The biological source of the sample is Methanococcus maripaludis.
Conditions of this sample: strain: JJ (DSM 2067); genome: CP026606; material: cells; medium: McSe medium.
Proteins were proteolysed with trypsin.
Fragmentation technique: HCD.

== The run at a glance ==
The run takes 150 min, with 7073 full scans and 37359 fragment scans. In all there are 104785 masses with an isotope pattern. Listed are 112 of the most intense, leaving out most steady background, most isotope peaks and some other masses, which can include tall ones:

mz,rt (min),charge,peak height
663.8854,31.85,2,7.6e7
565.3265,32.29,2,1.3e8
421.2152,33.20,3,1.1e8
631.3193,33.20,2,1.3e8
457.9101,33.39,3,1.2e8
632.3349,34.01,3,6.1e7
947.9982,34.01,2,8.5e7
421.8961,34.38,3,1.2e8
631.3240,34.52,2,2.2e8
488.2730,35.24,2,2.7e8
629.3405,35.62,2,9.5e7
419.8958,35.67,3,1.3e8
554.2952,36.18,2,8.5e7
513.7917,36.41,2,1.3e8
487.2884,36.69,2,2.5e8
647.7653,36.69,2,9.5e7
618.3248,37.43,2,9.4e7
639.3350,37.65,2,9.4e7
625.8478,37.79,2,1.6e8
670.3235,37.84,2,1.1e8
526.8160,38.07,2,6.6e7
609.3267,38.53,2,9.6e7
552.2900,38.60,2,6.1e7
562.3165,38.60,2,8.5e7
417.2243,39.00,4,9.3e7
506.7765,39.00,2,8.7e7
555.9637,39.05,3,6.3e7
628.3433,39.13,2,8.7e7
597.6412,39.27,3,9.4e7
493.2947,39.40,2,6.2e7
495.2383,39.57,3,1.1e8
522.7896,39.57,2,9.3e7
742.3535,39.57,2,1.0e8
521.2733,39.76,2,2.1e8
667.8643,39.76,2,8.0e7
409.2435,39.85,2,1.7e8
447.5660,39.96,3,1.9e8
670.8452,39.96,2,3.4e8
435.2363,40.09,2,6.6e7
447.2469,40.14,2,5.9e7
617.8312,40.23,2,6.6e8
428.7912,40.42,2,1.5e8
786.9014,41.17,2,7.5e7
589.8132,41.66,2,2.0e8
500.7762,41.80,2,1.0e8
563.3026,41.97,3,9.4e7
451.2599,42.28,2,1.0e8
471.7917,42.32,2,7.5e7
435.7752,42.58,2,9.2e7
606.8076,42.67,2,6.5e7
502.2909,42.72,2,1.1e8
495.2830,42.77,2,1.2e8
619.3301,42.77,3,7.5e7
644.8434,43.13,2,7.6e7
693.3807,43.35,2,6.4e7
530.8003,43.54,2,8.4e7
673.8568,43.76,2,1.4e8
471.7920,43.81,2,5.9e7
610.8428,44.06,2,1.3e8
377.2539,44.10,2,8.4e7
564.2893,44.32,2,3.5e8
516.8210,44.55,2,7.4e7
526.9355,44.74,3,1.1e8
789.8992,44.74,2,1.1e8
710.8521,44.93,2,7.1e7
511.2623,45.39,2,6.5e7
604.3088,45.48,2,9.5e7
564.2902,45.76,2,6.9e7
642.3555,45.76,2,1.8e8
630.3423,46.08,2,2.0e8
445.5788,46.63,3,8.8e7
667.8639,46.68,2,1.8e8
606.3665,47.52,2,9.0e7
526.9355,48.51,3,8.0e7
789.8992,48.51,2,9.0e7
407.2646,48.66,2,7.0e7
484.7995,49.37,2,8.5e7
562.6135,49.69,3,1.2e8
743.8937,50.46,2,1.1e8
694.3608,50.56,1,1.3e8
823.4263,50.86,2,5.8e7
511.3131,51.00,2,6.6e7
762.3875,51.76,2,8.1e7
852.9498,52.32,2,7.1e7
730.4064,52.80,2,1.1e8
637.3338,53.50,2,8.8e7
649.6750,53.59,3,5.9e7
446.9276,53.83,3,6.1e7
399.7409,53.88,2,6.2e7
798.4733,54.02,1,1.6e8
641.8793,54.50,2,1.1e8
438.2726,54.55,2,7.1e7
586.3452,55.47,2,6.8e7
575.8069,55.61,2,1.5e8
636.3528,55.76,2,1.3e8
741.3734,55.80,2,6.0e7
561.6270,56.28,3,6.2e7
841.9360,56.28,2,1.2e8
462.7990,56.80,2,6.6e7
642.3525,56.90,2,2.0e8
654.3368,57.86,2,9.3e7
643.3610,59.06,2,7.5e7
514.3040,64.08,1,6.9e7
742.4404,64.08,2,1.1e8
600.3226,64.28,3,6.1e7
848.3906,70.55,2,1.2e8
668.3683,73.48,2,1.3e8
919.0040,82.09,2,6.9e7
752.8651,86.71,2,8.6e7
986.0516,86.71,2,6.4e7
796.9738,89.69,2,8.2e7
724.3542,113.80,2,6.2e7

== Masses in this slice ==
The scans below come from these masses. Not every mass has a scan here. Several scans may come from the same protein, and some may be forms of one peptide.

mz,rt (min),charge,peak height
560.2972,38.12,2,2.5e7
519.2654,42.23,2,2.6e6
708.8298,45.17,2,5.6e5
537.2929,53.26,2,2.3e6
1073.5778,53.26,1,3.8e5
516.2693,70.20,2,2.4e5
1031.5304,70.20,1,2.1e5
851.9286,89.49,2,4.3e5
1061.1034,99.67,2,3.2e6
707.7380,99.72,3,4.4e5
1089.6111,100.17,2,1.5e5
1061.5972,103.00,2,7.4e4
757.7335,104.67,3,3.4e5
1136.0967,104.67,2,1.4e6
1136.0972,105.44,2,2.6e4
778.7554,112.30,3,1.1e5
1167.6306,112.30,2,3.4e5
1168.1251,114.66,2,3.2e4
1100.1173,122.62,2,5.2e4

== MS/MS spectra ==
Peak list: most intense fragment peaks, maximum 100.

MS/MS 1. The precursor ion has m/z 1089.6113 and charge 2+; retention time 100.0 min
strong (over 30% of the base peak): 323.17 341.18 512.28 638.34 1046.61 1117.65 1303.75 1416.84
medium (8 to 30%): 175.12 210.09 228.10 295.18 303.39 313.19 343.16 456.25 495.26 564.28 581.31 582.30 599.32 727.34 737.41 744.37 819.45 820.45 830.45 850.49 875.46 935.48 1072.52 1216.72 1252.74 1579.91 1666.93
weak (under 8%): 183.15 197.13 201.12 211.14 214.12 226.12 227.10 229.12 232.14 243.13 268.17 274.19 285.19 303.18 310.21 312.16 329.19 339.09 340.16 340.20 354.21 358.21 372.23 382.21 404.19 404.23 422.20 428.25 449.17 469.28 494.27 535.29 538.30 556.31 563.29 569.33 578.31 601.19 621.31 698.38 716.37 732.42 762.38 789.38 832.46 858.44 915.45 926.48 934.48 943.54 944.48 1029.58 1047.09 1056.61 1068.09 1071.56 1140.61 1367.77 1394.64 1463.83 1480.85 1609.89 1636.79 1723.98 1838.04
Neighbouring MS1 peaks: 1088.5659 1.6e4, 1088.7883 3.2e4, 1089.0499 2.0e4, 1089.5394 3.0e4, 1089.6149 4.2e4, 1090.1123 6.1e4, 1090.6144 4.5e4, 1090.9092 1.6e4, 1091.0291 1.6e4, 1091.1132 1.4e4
Fragment annotation: 175.12: y1 +R | 303.18: y2 +Q | 830.45: y7 | 943.54: y8 +I | 1056.61: y9 +L | 1252.74: y11 +PV | 1367.77: y12 +D | 1480.85: y13 +L | 1609.89: y14 +E | 214.12: b2 +(cam)-VG | 343.16: b3 +E | 456.25: b4 +I | 569.33: b5 +L | 698.38: b6 +E | 926.48: b8 +LD | 1463.83: y13-NH3 | 732.42: y13-NH3++ | 428.25: a4
Ranked matches:
1. (cam)-VGEILELDPVLISNQVVQR (confidence 35%)
Source protein: Adenylosuccinate lyase (HNP85_000675, A0A8T4H0C0), if the peptide is right

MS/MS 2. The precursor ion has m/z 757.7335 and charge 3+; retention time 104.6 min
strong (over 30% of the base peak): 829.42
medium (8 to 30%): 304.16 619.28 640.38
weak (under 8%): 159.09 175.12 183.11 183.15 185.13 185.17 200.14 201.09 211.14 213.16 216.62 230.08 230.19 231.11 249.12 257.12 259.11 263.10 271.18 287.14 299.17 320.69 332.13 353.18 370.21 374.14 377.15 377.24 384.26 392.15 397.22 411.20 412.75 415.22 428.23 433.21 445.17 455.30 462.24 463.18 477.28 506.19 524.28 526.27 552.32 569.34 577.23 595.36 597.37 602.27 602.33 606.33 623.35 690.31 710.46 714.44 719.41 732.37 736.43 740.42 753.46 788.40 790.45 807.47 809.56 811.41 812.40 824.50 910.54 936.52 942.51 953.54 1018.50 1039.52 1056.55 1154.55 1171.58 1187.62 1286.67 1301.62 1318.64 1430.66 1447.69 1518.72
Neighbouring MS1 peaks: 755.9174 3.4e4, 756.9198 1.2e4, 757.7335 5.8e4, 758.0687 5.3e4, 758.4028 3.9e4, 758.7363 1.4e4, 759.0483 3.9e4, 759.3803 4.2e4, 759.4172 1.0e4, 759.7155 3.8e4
Fragment annotation: 175.12: y1 +R | 304.16: y2 +E | 433.21: y3 +E | 619.28: y4 +W | 732.37: y5 +L | 829.42: y6 +P | 415.22: y6++ | 942.51: y7 +I | 1056.55: y8 +N | 1171.58: y9 +D | 1318.64: y10 +F | 1447.69: y11 +E | 1518.72: y12 +A | 213.16: b2 +IV | 384.26: b3 +K(carb) | 455.30: b4 +A | 569.34: b5 +N | 640.38: b6 +A | 320.69: b6++ | 753.46: b7 +L | 377.24: b7++ | 824.50: b8 +A | 412.75: b8++ | 953.54: b9 +E | 477.28: b9++ | 287.14: y2-NH3 | 811.41: y6-H2O | 812.40: y6-NH3 | 1039.52: y8-NH3 | 1154.55: y9-NH3 | 1301.62: y10-NH3 | 1430.66: y11-NH3 | 552.32: b5-NH3 | 623.35: b6-NH3 | 736.43: b7-NH3 | 807.47: b8-NH3 | 936.52: b9-NH3 | 185.17: a2 | 183.15: int. IP-CO | 185.13: int. AL | 201.09: int. AE | 211.14: int. IP | 230.08: int. DN | 257.12: int. ANA | 263.10: int. FD | 271.18: int. VK(carb) | 299.17: int. NAL | 370.21: int. ANAL | 374.14: int. EFD-H2O | 377.15: int. FDN | 392.15: int. EFD | 397.22: int. PLW | 428.23: int. K(carb)ANA | 445.17: int. WEE | 463.18: int. AEFD | 506.19: int. EFDN | 526.27: int. PLWE | 159.09: imm W
Ranked matches:
1. IVK(carb)ANALAEFDNIPLWEER (confidence 85%)
Source protein: Adenylosuccinate lyase (HNP85_000675, A0A8T4H0C0)

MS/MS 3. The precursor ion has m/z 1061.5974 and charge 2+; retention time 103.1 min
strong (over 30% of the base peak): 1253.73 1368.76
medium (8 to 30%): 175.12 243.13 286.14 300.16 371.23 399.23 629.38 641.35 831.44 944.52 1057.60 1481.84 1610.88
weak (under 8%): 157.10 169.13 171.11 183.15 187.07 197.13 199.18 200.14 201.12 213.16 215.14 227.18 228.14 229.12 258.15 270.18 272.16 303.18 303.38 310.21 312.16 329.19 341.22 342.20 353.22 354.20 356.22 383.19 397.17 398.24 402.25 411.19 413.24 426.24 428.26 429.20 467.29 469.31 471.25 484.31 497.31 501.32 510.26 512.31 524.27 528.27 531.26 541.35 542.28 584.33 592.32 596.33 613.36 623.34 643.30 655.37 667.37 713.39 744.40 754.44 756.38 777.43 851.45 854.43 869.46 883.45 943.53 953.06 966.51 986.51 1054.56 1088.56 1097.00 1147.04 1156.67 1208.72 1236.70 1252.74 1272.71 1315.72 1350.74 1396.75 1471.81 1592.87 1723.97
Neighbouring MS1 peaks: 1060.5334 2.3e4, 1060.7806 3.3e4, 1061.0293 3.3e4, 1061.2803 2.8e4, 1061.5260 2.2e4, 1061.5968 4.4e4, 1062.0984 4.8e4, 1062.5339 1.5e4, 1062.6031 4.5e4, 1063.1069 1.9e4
Fragment annotation: 175.12: y1 +R | 303.18: y2 +Q | 402.25: y3 +V | 501.32: y4 +V | 629.38: y5 +Q | 744.40: y6 +N(deam) | 831.44: y7 +S | 944.52: y8 +I | 1057.60: y9 +L | 1156.67: y10 +V | 1253.73: y11 +P | 1368.76: y12 +D | 1481.84: y13 +L | 1610.88: y14 +E | 1723.97: y15 +L | 157.10: b2 +VG | 286.14: b3 +E | 399.23: b4 +I | 512.31: b5 +L | 641.35: b6 +E | 754.44: b7 +L | 869.46: b8 +D | 1236.70: y11-NH3 | 1350.74: y12-H2O | 1592.87: y14-H2O | 623.34: b6-H2O | 851.45: b8-H2O | 258.15: a3 | 371.23: a4 | 484.31: a5 | 613.36: a6 | 169.13: int. PV-CO | 187.07: int. GE | 197.13: int. PV | 199.18: int. IL-CO | 200.14: int. QV-CO | 201.12: int. IS | 213.16: int. VL | 215.14: int. EI-CO | 227.18: int. IL | 228.14: int. QV | 229.12: int. LD | 243.13: int. EI | 300.16: int. GEI | 310.21: int. PVL | 312.16: int. DPV | 356.22: int. EIL | 413.24: int. GEIL | 471.25: int. LELD
Ranked matches:
1. VGEILELDPVLISN(deam)QVVQR (confidence 98%)
Source protein: Adenylosuccinate lyase (HNP85_000675, A0A8T4H0C0)

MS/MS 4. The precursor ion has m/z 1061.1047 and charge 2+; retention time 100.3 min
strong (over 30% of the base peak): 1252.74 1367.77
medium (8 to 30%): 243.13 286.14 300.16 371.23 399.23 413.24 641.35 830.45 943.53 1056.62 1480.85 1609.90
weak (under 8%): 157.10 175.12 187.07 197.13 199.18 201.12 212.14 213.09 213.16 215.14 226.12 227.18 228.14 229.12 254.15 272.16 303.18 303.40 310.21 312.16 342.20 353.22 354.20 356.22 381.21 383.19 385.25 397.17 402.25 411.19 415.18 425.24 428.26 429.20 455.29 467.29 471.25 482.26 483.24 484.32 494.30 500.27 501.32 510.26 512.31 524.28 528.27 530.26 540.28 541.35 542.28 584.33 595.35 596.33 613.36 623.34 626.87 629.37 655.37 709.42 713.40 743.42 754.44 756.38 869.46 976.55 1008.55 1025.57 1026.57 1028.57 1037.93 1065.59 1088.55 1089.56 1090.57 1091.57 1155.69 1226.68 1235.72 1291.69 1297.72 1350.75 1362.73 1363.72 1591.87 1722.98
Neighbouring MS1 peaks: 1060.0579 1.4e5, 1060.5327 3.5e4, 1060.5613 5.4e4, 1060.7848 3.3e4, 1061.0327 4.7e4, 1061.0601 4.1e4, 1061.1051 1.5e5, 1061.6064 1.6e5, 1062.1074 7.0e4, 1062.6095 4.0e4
Compared with scan 3, this peptide measures about 0.99 Da lighter. The peaks in common include that scan's b6, b7, b8, y1, y2, y3, y4 and y5. Shifted by that mass: that scan's y6 to 743.42, y7 to 830.45, y8 to 943.53, y9 to 1056.62, y10 to 1155.69.
Fragment annotation: 175.12: y1 +R | 303.18: y2 +Q | 402.25: y3 +V | 501.32: y4 +V | 629.37: y5 +Q | 743.42: y6 +N | 830.45: y7 +S | 943.53: y8 +I | 1056.62: y9 +L | 1155.69: y10 +V | 1252.74: y11 +P | 626.87: y11++ | 1367.77: y12 +D | 1480.85: y13 +L | 1609.90: y14 +E | 1722.98: y15 +L | 157.10: b2 +VG | 286.14: b3 +E | 399.23: b4 +I | 512.31: b5 +L | 641.35: b6 +E | 754.44: b7 +L | 869.46: b8 +D | 1065.59: b10 +PV | 1235.72: y11-NH3 | 1350.75: y12-NH3 | 1591.87: y14-H2O | 381.21: b4-H2O | 494.30: b5-H2O | 623.34: b6-H2O | 371.23: a4 | 484.32: a5 | 613.36: a6 | 187.07: int. GE | 197.13: int. PV | 199.18: int. IL-CO | 201.12: int. IS | 213.09: int. DP | 213.16: int. VL | 215.14: int. EI-CO | 227.18: int. IL | 228.14: int. QV | 229.12: int. LD | 243.13: int. EI | 300.16: int. GEI | 310.21: int. PVL | 312.16: int. DPV | 356.22: int. EIL | 413.24: int. GEIL | 425.24: int. LDPV | 471.25: int. LELD
Ranked matches:
1. VGEILELDPVLISNQVVQR (confidence 99%)
Source protein: Adenylosuccinate lyase (HNP85_000675, A0A8T4H0C0)

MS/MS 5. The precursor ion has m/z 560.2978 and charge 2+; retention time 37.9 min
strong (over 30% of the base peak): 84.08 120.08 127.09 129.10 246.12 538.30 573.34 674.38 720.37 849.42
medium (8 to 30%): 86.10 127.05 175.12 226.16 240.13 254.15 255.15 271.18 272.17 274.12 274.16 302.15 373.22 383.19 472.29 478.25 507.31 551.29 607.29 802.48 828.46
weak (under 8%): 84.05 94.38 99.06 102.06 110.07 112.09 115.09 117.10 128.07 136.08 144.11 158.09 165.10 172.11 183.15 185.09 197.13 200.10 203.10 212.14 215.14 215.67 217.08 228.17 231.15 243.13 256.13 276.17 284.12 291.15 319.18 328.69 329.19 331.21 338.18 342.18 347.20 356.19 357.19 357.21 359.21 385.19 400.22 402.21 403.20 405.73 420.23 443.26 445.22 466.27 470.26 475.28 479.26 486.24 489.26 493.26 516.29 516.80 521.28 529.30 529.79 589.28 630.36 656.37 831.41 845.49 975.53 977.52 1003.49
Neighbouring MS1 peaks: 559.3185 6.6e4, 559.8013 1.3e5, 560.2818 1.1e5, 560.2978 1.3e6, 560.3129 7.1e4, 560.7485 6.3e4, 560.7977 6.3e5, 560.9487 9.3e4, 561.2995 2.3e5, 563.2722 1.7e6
Fragment annotation: none made
Ranked matches: no peptide assigned

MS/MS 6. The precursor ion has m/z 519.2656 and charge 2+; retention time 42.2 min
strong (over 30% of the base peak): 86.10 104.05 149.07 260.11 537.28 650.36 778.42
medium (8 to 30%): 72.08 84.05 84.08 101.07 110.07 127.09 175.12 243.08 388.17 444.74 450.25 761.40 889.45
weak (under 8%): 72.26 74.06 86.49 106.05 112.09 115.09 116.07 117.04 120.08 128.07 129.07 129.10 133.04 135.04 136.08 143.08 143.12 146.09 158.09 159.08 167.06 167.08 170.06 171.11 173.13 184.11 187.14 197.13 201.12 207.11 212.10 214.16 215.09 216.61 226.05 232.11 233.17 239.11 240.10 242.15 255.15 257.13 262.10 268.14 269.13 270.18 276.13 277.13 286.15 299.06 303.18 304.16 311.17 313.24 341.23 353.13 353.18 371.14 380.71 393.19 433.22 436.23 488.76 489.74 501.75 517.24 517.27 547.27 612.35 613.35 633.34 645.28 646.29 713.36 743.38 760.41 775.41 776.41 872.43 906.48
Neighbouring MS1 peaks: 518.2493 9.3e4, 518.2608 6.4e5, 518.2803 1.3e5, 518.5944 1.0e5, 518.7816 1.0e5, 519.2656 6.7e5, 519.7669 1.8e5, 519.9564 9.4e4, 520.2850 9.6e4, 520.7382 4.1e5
Fragment annotation: 175.12: y1 +R | 303.18: y2 +Q | 450.25: y3 +F | 537.28: y4 +S | 650.36: y5 +L | 778.42: y6 +Q | 906.48: y7 +Q | 260.11: b2 +MQ | 388.17: b3 +Q | 158.09: y1-NH3 | 286.15: y2-NH3 | 433.22: y3-NH3 | 633.34: y5-NH3 | 760.41: y6-H2O | 761.40: y6-NH3 | 380.71: y6-H2O++ | 889.45: y7-NH3 | 444.74: y7-H2O++ | 243.08: b2-NH3 | 371.14: b3-NH3 | 232.11: a2 | 173.13: int. LS-CO | 201.12: int. LS | 214.16: int. QL-CO | 242.15: int. QL | 257.13: int. QQ | 276.13: int. FQ | 84.05: imm Q-NH3 | 86.10: imm L/I | 101.07: imm Q | 104.05: imm M | 112.09: imm R-NH3 | 120.08: imm F
Ranked matches:
1. MQQLSFQR (confidence 99%)
Source protein: Alpha-amylase (HNP87_000439, A0A2L1CDB5)

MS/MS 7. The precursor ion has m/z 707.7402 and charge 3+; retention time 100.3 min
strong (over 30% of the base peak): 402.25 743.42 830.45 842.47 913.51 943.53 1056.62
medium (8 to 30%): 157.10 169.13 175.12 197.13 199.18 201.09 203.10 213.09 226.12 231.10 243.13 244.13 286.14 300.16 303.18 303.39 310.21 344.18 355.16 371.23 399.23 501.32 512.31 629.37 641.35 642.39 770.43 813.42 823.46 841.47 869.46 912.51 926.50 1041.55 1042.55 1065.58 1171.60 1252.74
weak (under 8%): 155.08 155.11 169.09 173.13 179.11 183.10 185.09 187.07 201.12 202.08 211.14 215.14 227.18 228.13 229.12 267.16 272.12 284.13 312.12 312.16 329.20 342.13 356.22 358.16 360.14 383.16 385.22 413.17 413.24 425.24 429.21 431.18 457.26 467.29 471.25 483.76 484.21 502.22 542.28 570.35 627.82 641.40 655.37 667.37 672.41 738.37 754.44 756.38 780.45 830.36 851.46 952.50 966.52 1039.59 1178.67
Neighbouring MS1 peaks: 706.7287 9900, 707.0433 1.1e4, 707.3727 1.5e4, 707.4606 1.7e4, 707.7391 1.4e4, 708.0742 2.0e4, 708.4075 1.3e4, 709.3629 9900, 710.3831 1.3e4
Same neutral mass as scan 4, at another charge and at about the same time. Recurring here: that scan's y3, y4, y5, y6, y7, y8, y9 and y11.
Fragment annotation: 175.12: y1 +R | 303.18: y2 +Q | 402.25: y3 +V | 501.32: y4 +V | 629.37: y5 +Q | 743.42: y6 +N | 830.45: y7 +S | 943.53: y8 +I | 1056.62: y9 +L | 1252.74: y11 +PV | 157.10: b2 +VG | 286.14: b3 +E | 399.23: b4 +I | 512.31: b5 +L | 641.35: b6 +E | 754.44: b7 +L | 869.46: b8 +D | 966.52: b9 +P | 1065.58: b10 +V | 1178.67: b11 +L | 385.22: y3-NH3 | 813.42: y7-NH3 | 926.50: y8-NH3 | 1039.59: y9-NH3 | 851.46: b8-H2O | 371.23: a4 | 841.47: a8 | 169.13: int. PV-CO | 173.13: int. IS-CO | 185.09: int. DP-CO | 187.07: int. GE | 197.13: int. PV | 199.18: int. IL-CO | 201.12: int. IS | 202.08: int. SN | 213.09: int. DP | 215.14: int. EI-CO | 227.18: int. IL | 228.13: int. QV | 229.12: int. LD | 243.13: int. EI | 300.16: int. GEI | 310.21: int. PVL | 312.16: int. DPV | 356.22: int. EIL | 358.16: int. ELD | 413.24: int. GEIL | 425.24: int. LDPV | 429.21: int. SNQV | 471.25: int. LELD
Ranked matches:
1. VGEILELDPVLISNQVVQR (confidence 99%)
Source protein: Adenylosuccinate lyase (HNP85_000675, A0A8T4H0C0)

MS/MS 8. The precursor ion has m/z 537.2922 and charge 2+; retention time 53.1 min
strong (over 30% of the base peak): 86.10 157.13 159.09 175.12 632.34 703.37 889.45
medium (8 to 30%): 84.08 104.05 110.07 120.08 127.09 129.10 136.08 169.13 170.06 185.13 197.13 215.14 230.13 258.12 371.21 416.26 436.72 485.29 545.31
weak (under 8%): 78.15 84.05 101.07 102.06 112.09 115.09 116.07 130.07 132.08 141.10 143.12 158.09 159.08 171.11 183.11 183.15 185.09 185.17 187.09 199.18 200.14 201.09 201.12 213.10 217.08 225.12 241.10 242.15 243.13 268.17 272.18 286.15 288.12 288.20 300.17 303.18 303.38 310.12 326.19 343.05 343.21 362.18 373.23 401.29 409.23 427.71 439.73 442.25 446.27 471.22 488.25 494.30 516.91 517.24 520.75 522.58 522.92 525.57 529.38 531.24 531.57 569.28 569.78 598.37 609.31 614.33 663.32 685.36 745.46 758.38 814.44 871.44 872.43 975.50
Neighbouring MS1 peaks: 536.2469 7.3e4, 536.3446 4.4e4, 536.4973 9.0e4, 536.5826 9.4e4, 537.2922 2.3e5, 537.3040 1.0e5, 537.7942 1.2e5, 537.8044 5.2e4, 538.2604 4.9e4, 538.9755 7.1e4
Fragment annotation: 175.12: y1 +R | 303.18: y2 +Q | 416.26: y3 +I | 545.31: y4 +E | 632.34: y5 +S | 703.37: y6 +A | 889.45: y7 +W | 185.13: b2 +AL | 371.21: b3 +W | 442.25: b4 +A | 158.09: y1-NH3 | 286.15: y2-NH3 | 614.33: y5-H2O | 685.36: y6-H2O | 871.44: y7-H2O | 872.43: y7-NH3 | 436.72: y7-NH3++ | 157.13: a2 | 343.21: a3 | 159.08: int. AS | 215.14: int. EI-CO | 217.08: int. SE | 225.12: int. EI-H2O | 230.13: int. WA-CO | 242.15: int. IQ | 243.13: int. EI | 258.12: int. WA | 272.18: int. LW-CO | 288.12: int. ASE | 300.17: int. LW | 84.05: imm E-H2O | 86.10: imm L/I | 101.07: imm Q | 102.06: imm E | 112.09: imm R-NH3 | 159.09: imm W
Ranked matches:
1. ALWASEIQR (confidence 99%)
Source protein: Adenylosuccinate lyase (HNP85_000675, A0A8T4H0C0)

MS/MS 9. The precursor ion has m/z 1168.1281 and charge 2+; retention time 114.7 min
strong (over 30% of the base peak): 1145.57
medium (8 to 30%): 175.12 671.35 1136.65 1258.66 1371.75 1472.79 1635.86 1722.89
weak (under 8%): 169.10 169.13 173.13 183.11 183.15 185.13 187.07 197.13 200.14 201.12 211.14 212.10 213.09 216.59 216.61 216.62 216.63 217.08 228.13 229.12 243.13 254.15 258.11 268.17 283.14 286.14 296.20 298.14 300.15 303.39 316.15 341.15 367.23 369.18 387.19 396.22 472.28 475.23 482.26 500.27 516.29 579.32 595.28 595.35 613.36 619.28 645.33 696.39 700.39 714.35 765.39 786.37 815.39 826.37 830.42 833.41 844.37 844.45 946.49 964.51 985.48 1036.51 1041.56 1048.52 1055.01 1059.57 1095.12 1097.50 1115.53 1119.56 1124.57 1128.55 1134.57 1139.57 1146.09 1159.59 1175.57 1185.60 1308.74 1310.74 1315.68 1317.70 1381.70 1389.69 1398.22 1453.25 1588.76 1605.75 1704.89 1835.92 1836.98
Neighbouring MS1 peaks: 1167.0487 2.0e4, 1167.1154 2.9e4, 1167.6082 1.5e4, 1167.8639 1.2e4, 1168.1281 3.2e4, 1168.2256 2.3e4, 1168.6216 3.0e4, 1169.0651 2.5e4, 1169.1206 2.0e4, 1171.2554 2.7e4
Fragment annotation: 175.12: y1 +R | 516.29: y4 +NVQ | 645.33: y5 +E | 830.42: y7 +NA | 1048.52: y9 +AF | 1145.57: y10 +P | 1258.66: y11 +I | 1371.75: y12 +L | 1472.79: y13 +T | 1635.86: y14 +Y | 1722.89: y15 +S | 185.13: b2 +AL | 300.15: b3 +N(deam) | 387.19: b4 +S | 500.27: b5 +L | 613.36: b6 +L | 700.39: b7 +S | 964.51: b9 +YT | 1128.55: y10-NH3 | 1704.89: y15-H2O | 369.18: b4-H2O | 482.26: b5-H2O | 595.35: b6-H2O | 946.49: b9-H2O | 1059.57: b10-H2O | 472.28: a5 | 169.10: int. PA | 173.13: int. SL-CO | 183.11: int. SL-H2O | 183.15: int. IP-CO | 200.14: int. VQ-CO | 201.12: int. SL | 211.14: int. IP | 228.13: int. VQ | 229.12: int. LN(deam) | 298.14: int. LN(deam)S-H2O | 316.15: int. LN(deam)S
Ranked matches:
1. ALN(deam)SLLSYTLIPAFNAENVQR (confidence 98%)
Source protein: Protease TldD (MMJJ_13130, A0A2L1CBE8)

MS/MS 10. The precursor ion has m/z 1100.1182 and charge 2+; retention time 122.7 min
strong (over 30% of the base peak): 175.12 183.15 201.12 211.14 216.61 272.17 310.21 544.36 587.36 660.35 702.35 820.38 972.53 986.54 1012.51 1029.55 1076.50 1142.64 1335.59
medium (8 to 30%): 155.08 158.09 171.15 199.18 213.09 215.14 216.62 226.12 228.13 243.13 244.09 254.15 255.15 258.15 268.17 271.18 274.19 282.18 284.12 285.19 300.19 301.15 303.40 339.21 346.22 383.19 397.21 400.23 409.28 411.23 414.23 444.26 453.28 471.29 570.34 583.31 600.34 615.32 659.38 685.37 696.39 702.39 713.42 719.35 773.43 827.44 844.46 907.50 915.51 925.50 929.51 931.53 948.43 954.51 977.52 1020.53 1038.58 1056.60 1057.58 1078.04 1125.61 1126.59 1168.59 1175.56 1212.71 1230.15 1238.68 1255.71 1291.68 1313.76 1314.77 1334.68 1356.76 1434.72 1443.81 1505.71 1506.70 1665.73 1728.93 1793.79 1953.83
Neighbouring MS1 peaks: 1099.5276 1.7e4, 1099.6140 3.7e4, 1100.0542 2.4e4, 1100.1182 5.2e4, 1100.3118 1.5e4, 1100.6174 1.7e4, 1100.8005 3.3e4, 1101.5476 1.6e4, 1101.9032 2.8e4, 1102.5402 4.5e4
Fragment annotation: none made
Ranked matches: none found

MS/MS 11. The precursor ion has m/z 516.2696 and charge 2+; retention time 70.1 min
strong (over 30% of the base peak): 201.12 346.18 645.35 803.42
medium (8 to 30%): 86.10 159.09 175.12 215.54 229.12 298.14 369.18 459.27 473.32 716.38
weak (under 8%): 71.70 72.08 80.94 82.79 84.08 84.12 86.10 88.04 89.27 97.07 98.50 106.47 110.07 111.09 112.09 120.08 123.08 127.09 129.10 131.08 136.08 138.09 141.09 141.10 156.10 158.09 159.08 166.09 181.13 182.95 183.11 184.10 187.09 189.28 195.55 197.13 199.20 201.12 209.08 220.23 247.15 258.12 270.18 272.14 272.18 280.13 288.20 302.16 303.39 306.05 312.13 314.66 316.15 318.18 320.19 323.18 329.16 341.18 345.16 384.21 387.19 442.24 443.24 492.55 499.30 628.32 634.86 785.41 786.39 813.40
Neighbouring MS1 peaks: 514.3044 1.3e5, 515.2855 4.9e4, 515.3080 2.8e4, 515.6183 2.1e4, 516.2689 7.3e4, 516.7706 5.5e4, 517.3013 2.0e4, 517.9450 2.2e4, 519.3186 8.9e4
Fragment annotation: 175.12: y1 +R | 346.18: y3 +GN | 459.27: y4 +L | 645.35: y5 +W | 323.18: y5++ | 716.38: y6 +A | 803.42: y7 +S | 229.12: b2 +DL | 316.15: b3 +S | 387.19: b4 +A | 158.09: y1-NH3 | 272.14: y2-NH3 | 329.16: y3-NH3 | 442.24: y4-NH3 | 628.32: y5-NH3 | 314.66: y5-NH3++ | 785.41: y7-H2O | 786.39: y7-NH3 | 298.14: b3-H2O | 369.18: b4-H2O | 88.04: a1 | 201.12: a2 | 131.08: int. SA-CO | 159.08: int. SA | 258.12: int. AW | 345.16: int. SAW | 86.10: imm L/I | 112.09: imm R-NH3 | 159.09: imm W
Ranked matches:
1. DLSAWLGNR (confidence 99%)
Source protein: Alpha-amylase (HNP87_000439, A0A2L1CDB5)

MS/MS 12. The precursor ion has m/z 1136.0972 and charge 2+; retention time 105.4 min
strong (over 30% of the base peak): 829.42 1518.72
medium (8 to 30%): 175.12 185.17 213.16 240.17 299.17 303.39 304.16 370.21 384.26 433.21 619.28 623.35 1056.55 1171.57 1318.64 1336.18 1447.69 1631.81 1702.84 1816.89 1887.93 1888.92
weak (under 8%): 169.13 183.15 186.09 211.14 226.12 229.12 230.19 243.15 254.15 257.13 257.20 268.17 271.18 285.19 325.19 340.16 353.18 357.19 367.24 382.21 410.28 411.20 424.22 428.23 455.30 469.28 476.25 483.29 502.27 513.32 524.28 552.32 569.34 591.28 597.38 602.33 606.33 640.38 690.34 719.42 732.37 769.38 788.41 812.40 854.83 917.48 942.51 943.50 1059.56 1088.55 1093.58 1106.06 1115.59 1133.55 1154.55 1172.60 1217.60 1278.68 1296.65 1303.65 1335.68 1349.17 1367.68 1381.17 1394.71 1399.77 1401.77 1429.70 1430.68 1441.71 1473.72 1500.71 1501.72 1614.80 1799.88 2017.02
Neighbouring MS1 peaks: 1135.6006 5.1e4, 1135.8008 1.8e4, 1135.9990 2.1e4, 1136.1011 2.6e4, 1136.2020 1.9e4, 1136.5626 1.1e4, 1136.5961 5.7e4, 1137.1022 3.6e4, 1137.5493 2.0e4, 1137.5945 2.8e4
Same neutral mass as scan 2, at another charge. The peaks in common include scan 2's y5, y6, y7, y8, y9, y10, y11 and y12.
Fragment annotation: 175.12: y1 +R | 304.16: y2 +E | 433.21: y3 +E | 619.28: y4 +W | 732.37: y5 +L | 829.42: y6 +P | 942.51: y7 +I | 1056.55: y8 +N | 1171.57: y9 +D | 1318.64: y10 +F | 1447.69: y11 +E | 1518.72: y12 +A | 1631.81: y13 +L | 1702.84: y14 +A | 1816.89: y15 +N | 1887.93: y16 +A | 213.16: b2 +IV | 384.26: b3 +K(carb) | 455.30: b4 +A | 569.34: b5 +N | 640.38: b6 +A | 812.40: y6-NH3 | 1154.55: y9-NH3 | 1430.68: y11-NH3 | 1500.71: y12-H2O | 1614.80: y13-NH3 | 1799.88: y15-NH3 | 367.24: b3-NH3 | 552.32: b5-NH3 | 623.35: b6-NH3 | 185.17: a2 | 183.15: int. IP-CO | 186.09: int. AN | 211.14: int. IP | 243.15: int. K(carb)A | 257.13: int. ANA | 271.18: int. VK(carb) | 299.17: int. NAL | 325.19: int. NIP | 357.19: int. K(carb)AN | 370.21: int. ANAL | 428.23: int. K(carb)ANA | 1501.72: y12-H2O isotope | 1888.92: y16 isotope
Ranked matches:
1. IVK(carb)ANALAEFDNIPLWEER (confidence 90%)
Source protein: Adenylosuccinate lyase (HNP85_000675, A0A8T4H0C0)

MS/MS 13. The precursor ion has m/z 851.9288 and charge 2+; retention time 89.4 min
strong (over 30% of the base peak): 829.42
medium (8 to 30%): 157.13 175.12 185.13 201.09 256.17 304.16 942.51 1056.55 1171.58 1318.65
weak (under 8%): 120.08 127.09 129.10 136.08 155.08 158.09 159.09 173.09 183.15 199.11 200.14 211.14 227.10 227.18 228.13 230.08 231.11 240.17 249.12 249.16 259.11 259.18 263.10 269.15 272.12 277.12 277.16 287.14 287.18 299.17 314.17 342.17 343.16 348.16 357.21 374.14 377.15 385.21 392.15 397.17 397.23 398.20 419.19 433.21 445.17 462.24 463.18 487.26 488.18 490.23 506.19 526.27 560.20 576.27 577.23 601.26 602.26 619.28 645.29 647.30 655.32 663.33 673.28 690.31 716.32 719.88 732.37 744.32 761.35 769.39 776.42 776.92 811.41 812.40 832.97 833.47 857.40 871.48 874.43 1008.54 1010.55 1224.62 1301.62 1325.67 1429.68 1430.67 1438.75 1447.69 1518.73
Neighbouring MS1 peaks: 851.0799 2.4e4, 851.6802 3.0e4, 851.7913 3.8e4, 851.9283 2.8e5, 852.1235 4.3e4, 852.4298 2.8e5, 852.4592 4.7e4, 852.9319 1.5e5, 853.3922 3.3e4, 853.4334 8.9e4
Compared with scan 2, the neutral mass is about 568.34 Da lighter. The peaks in common include scan 2's y5, y6, y7, y8, y9, y10, y11 and y12. Shifted by that mass: scan 2's b7 to 185.13 (b2 here), b8 to 256.17 (b3 here), b9 to 385.21 (b4 here).
Fragment annotation: 175.12: y1 +R | 304.16: y2 +E | 433.21: y3 +E | 619.28: y4 +W | 732.37: y5 +L | 829.42: y6 +P | 942.51: y7 +I | 1056.55: y8 +N | 1171.58: y9 +D | 1318.65: y10 +F | 1447.69: y11 +E | 1518.73: y12 +A | 185.13: b2 +AL | 256.17: b3 +A | 385.21: b4 +E | 647.30: b6 +FD | 761.35: b7 +N | 874.43: b8 +I | 158.09: y1-NH3 | 287.14: y2-NH3 | 602.26: y4-NH3 | 811.41: y6-H2O | 812.40: y6-NH3 | 1301.62: y10-NH3 | 1429.68: y11-H2O | 1430.67: y11-NH3 | 744.32: b7-NH3 | 857.40: b8-NH3 | 157.13: a2 | 357.21: a4 | 173.09: int. AE-CO | 183.15: int. IP-CO | 200.14: int. NI-CO | 201.09: int. AE | 211.14: int. IP | 228.13: int. NI | 230.08: int. DN | 249.12: int. EF-CO | 259.11: int. EF-H2O | 263.10: int. FD | 277.12: int. EF | 314.17: int. LAE | 343.16: int. DNI | 348.16: int. AEF | 374.14: int. EFD-H2O | 377.15: int. FDN | 392.15: int. EFD | 397.23: int. PLW | 445.17: int. WEE | 463.18: int. AEFD | 490.23: int. FDNI | 506.19: int. EFDN | 526.27: int. PLWE | 120.08: imm F | 159.09: imm W
Ranked matches:
1. ALAEFDNIPLWEER (confidence 99%)
Source protein: Adenylosuccinate lyase (HNP85_000675, A0A8T4H0C0)

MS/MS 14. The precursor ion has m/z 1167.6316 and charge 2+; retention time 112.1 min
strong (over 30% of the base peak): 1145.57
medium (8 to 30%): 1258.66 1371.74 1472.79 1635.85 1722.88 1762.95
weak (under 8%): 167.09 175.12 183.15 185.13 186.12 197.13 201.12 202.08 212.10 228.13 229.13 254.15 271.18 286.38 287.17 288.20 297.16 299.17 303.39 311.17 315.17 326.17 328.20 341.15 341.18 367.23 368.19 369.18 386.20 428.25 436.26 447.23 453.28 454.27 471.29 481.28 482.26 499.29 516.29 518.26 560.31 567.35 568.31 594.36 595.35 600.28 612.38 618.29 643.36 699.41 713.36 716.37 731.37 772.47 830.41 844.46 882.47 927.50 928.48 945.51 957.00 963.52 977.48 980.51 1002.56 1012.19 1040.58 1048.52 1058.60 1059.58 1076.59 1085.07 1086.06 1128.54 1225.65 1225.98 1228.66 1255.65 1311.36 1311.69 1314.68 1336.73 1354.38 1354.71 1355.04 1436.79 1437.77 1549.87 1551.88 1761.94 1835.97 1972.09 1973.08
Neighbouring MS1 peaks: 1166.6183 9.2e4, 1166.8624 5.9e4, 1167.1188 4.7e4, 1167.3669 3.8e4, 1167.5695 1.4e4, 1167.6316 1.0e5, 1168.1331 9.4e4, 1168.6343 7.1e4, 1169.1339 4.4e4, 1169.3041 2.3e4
Against scan 9, the neutral mass is about 0.99 Da lighter. Recurring here: scan 9's y7, y9, y10, y11, y12, y13, y14 and y15. Moved by the same mass: that scan's b4 to 386.20, b5 to 499.29, b6 to 612.38, b7 to 699.41, b9 to 963.52.
Fragment annotation: 175.12: y1 +R | 516.29: y4 +NVQ | 716.37: y6 +AE | 830.41: y7 +N | 977.48: y8 +F | 1048.52: y9 +A | 1145.57: y10 +P | 1258.66: y11 +I | 1371.74: y12 +L | 1472.79: y13 +T | 1635.85: y14 +Y | 1722.88: y15 +S | 1835.97: y16 +L | 185.13: b2 +AL | 299.17: b3 +N | 386.20: b4 +S | 499.29: b5 +L | 612.38: b6 +L | 699.41: b7 +S | 963.52: b9 +YT | 1076.59: b10 +L | 1128.54: y10-NH3 | 1354.71: y12-NH3 | 368.19: b4-H2O | 369.18: b4-NH3 | 481.28: b5-H2O | 482.26: b5-NH3 | 594.36: b6-H2O | 595.35: b6-NH3 | 844.46: b8-H2O | 945.51: b9-H2O | 1058.60: b10-H2O | 1059.58: b10-NH3 | 271.18: a3 | 471.29: a5 | 201.12: int. SL | 202.08: int. NS | 228.13: int. LN | 297.16: int. LNS-H2O | 315.17: int. LNS | 428.25: int. LNSL
Ranked matches:
1. ALNSLLSYTLIPAFNAENVQR (confidence 99%)
Source protein: Protease TldD (MMJJ_13130, A0A2L1CBE8)

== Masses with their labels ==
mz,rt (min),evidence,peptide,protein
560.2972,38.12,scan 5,unassigned,-
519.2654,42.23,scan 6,MQQLSFQR,Alpha-amylase (A0A2L1CDB5)
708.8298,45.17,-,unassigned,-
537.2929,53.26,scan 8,ALWASEIQR,Adenylosuccinate lyase (A0A8T4H0C0)
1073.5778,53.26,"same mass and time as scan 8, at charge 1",ALWASEIQR,Adenylosuccinate lyase (A0A8T4H0C0)
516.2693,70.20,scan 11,DLSAWLGNR,Alpha-amylase (A0A2L1CDB5)
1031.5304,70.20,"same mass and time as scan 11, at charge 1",DLSAWLGNR,Alpha-amylase (A0A2L1CDB5)
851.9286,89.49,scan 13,ALAEFDNIPLWEER,Adenylosuccinate lyase (A0A8T4H0C0)
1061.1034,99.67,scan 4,VGEILELDPVLISNQVVQR,Adenylosuccinate lyase (A0A8T4H0C0)
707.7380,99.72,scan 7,VGEILELDPVLISNQVVQR,Adenylosuccinate lyase (A0A8T4H0C0)
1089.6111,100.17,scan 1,(cam)-VGEILELDPVLISNQVVQR (only a guess),"Adenylosuccinate lyase (A0A8T4H0C0), if the peptide is right"
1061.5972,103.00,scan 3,VGEILELDPVLISN(deam)QVVQR,Adenylosuccinate lyase (A0A8T4H0C0)
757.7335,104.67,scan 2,IVK(carb)ANALAEFDNIPLWEER,Adenylosuccinate lyase (A0A8T4H0C0)
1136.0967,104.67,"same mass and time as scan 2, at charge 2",IVK(carb)ANALAEFDNIPLWEER,Adenylosuccinate lyase (A0A8T4H0C0)
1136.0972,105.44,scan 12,IVK(carb)ANALAEFDNIPLWEER,Adenylosuccinate lyase (A0A8T4H0C0)
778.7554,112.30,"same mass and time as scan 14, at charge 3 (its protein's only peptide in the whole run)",ALNSLLSYTLIPAFNAENVQR,Protease TldD (A0A2L1CBE8) (rests on one peptide)
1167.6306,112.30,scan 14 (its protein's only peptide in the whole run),ALNSLLSYTLIPAFNAENVQR,Protease TldD (A0A2L1CBE8) (rests on one peptide)
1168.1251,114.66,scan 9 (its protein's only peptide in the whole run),ALN(deam)SLLSYTLIPAFNAENVQR,Protease TldD (A0A2L1CBE8) (rests on one peptide)
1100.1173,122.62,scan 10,unassigned,-

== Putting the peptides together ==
- Scans 2, 3, 4, 7, 8, 12 and 13: 4 peptides of Adenylosuccinate lyase (HNP85_000675, A0A8T4H0C0). These scans cover residues 164-172, 210-228 and 296-314 of its 449 residues. Scan 1 may belong here too.
- Scans 6 and 11: 2 peptides of Alpha-amylase (HNP87_000439, A0A2L1CDB5). These scans cover residues 302-318 of its 407 residues.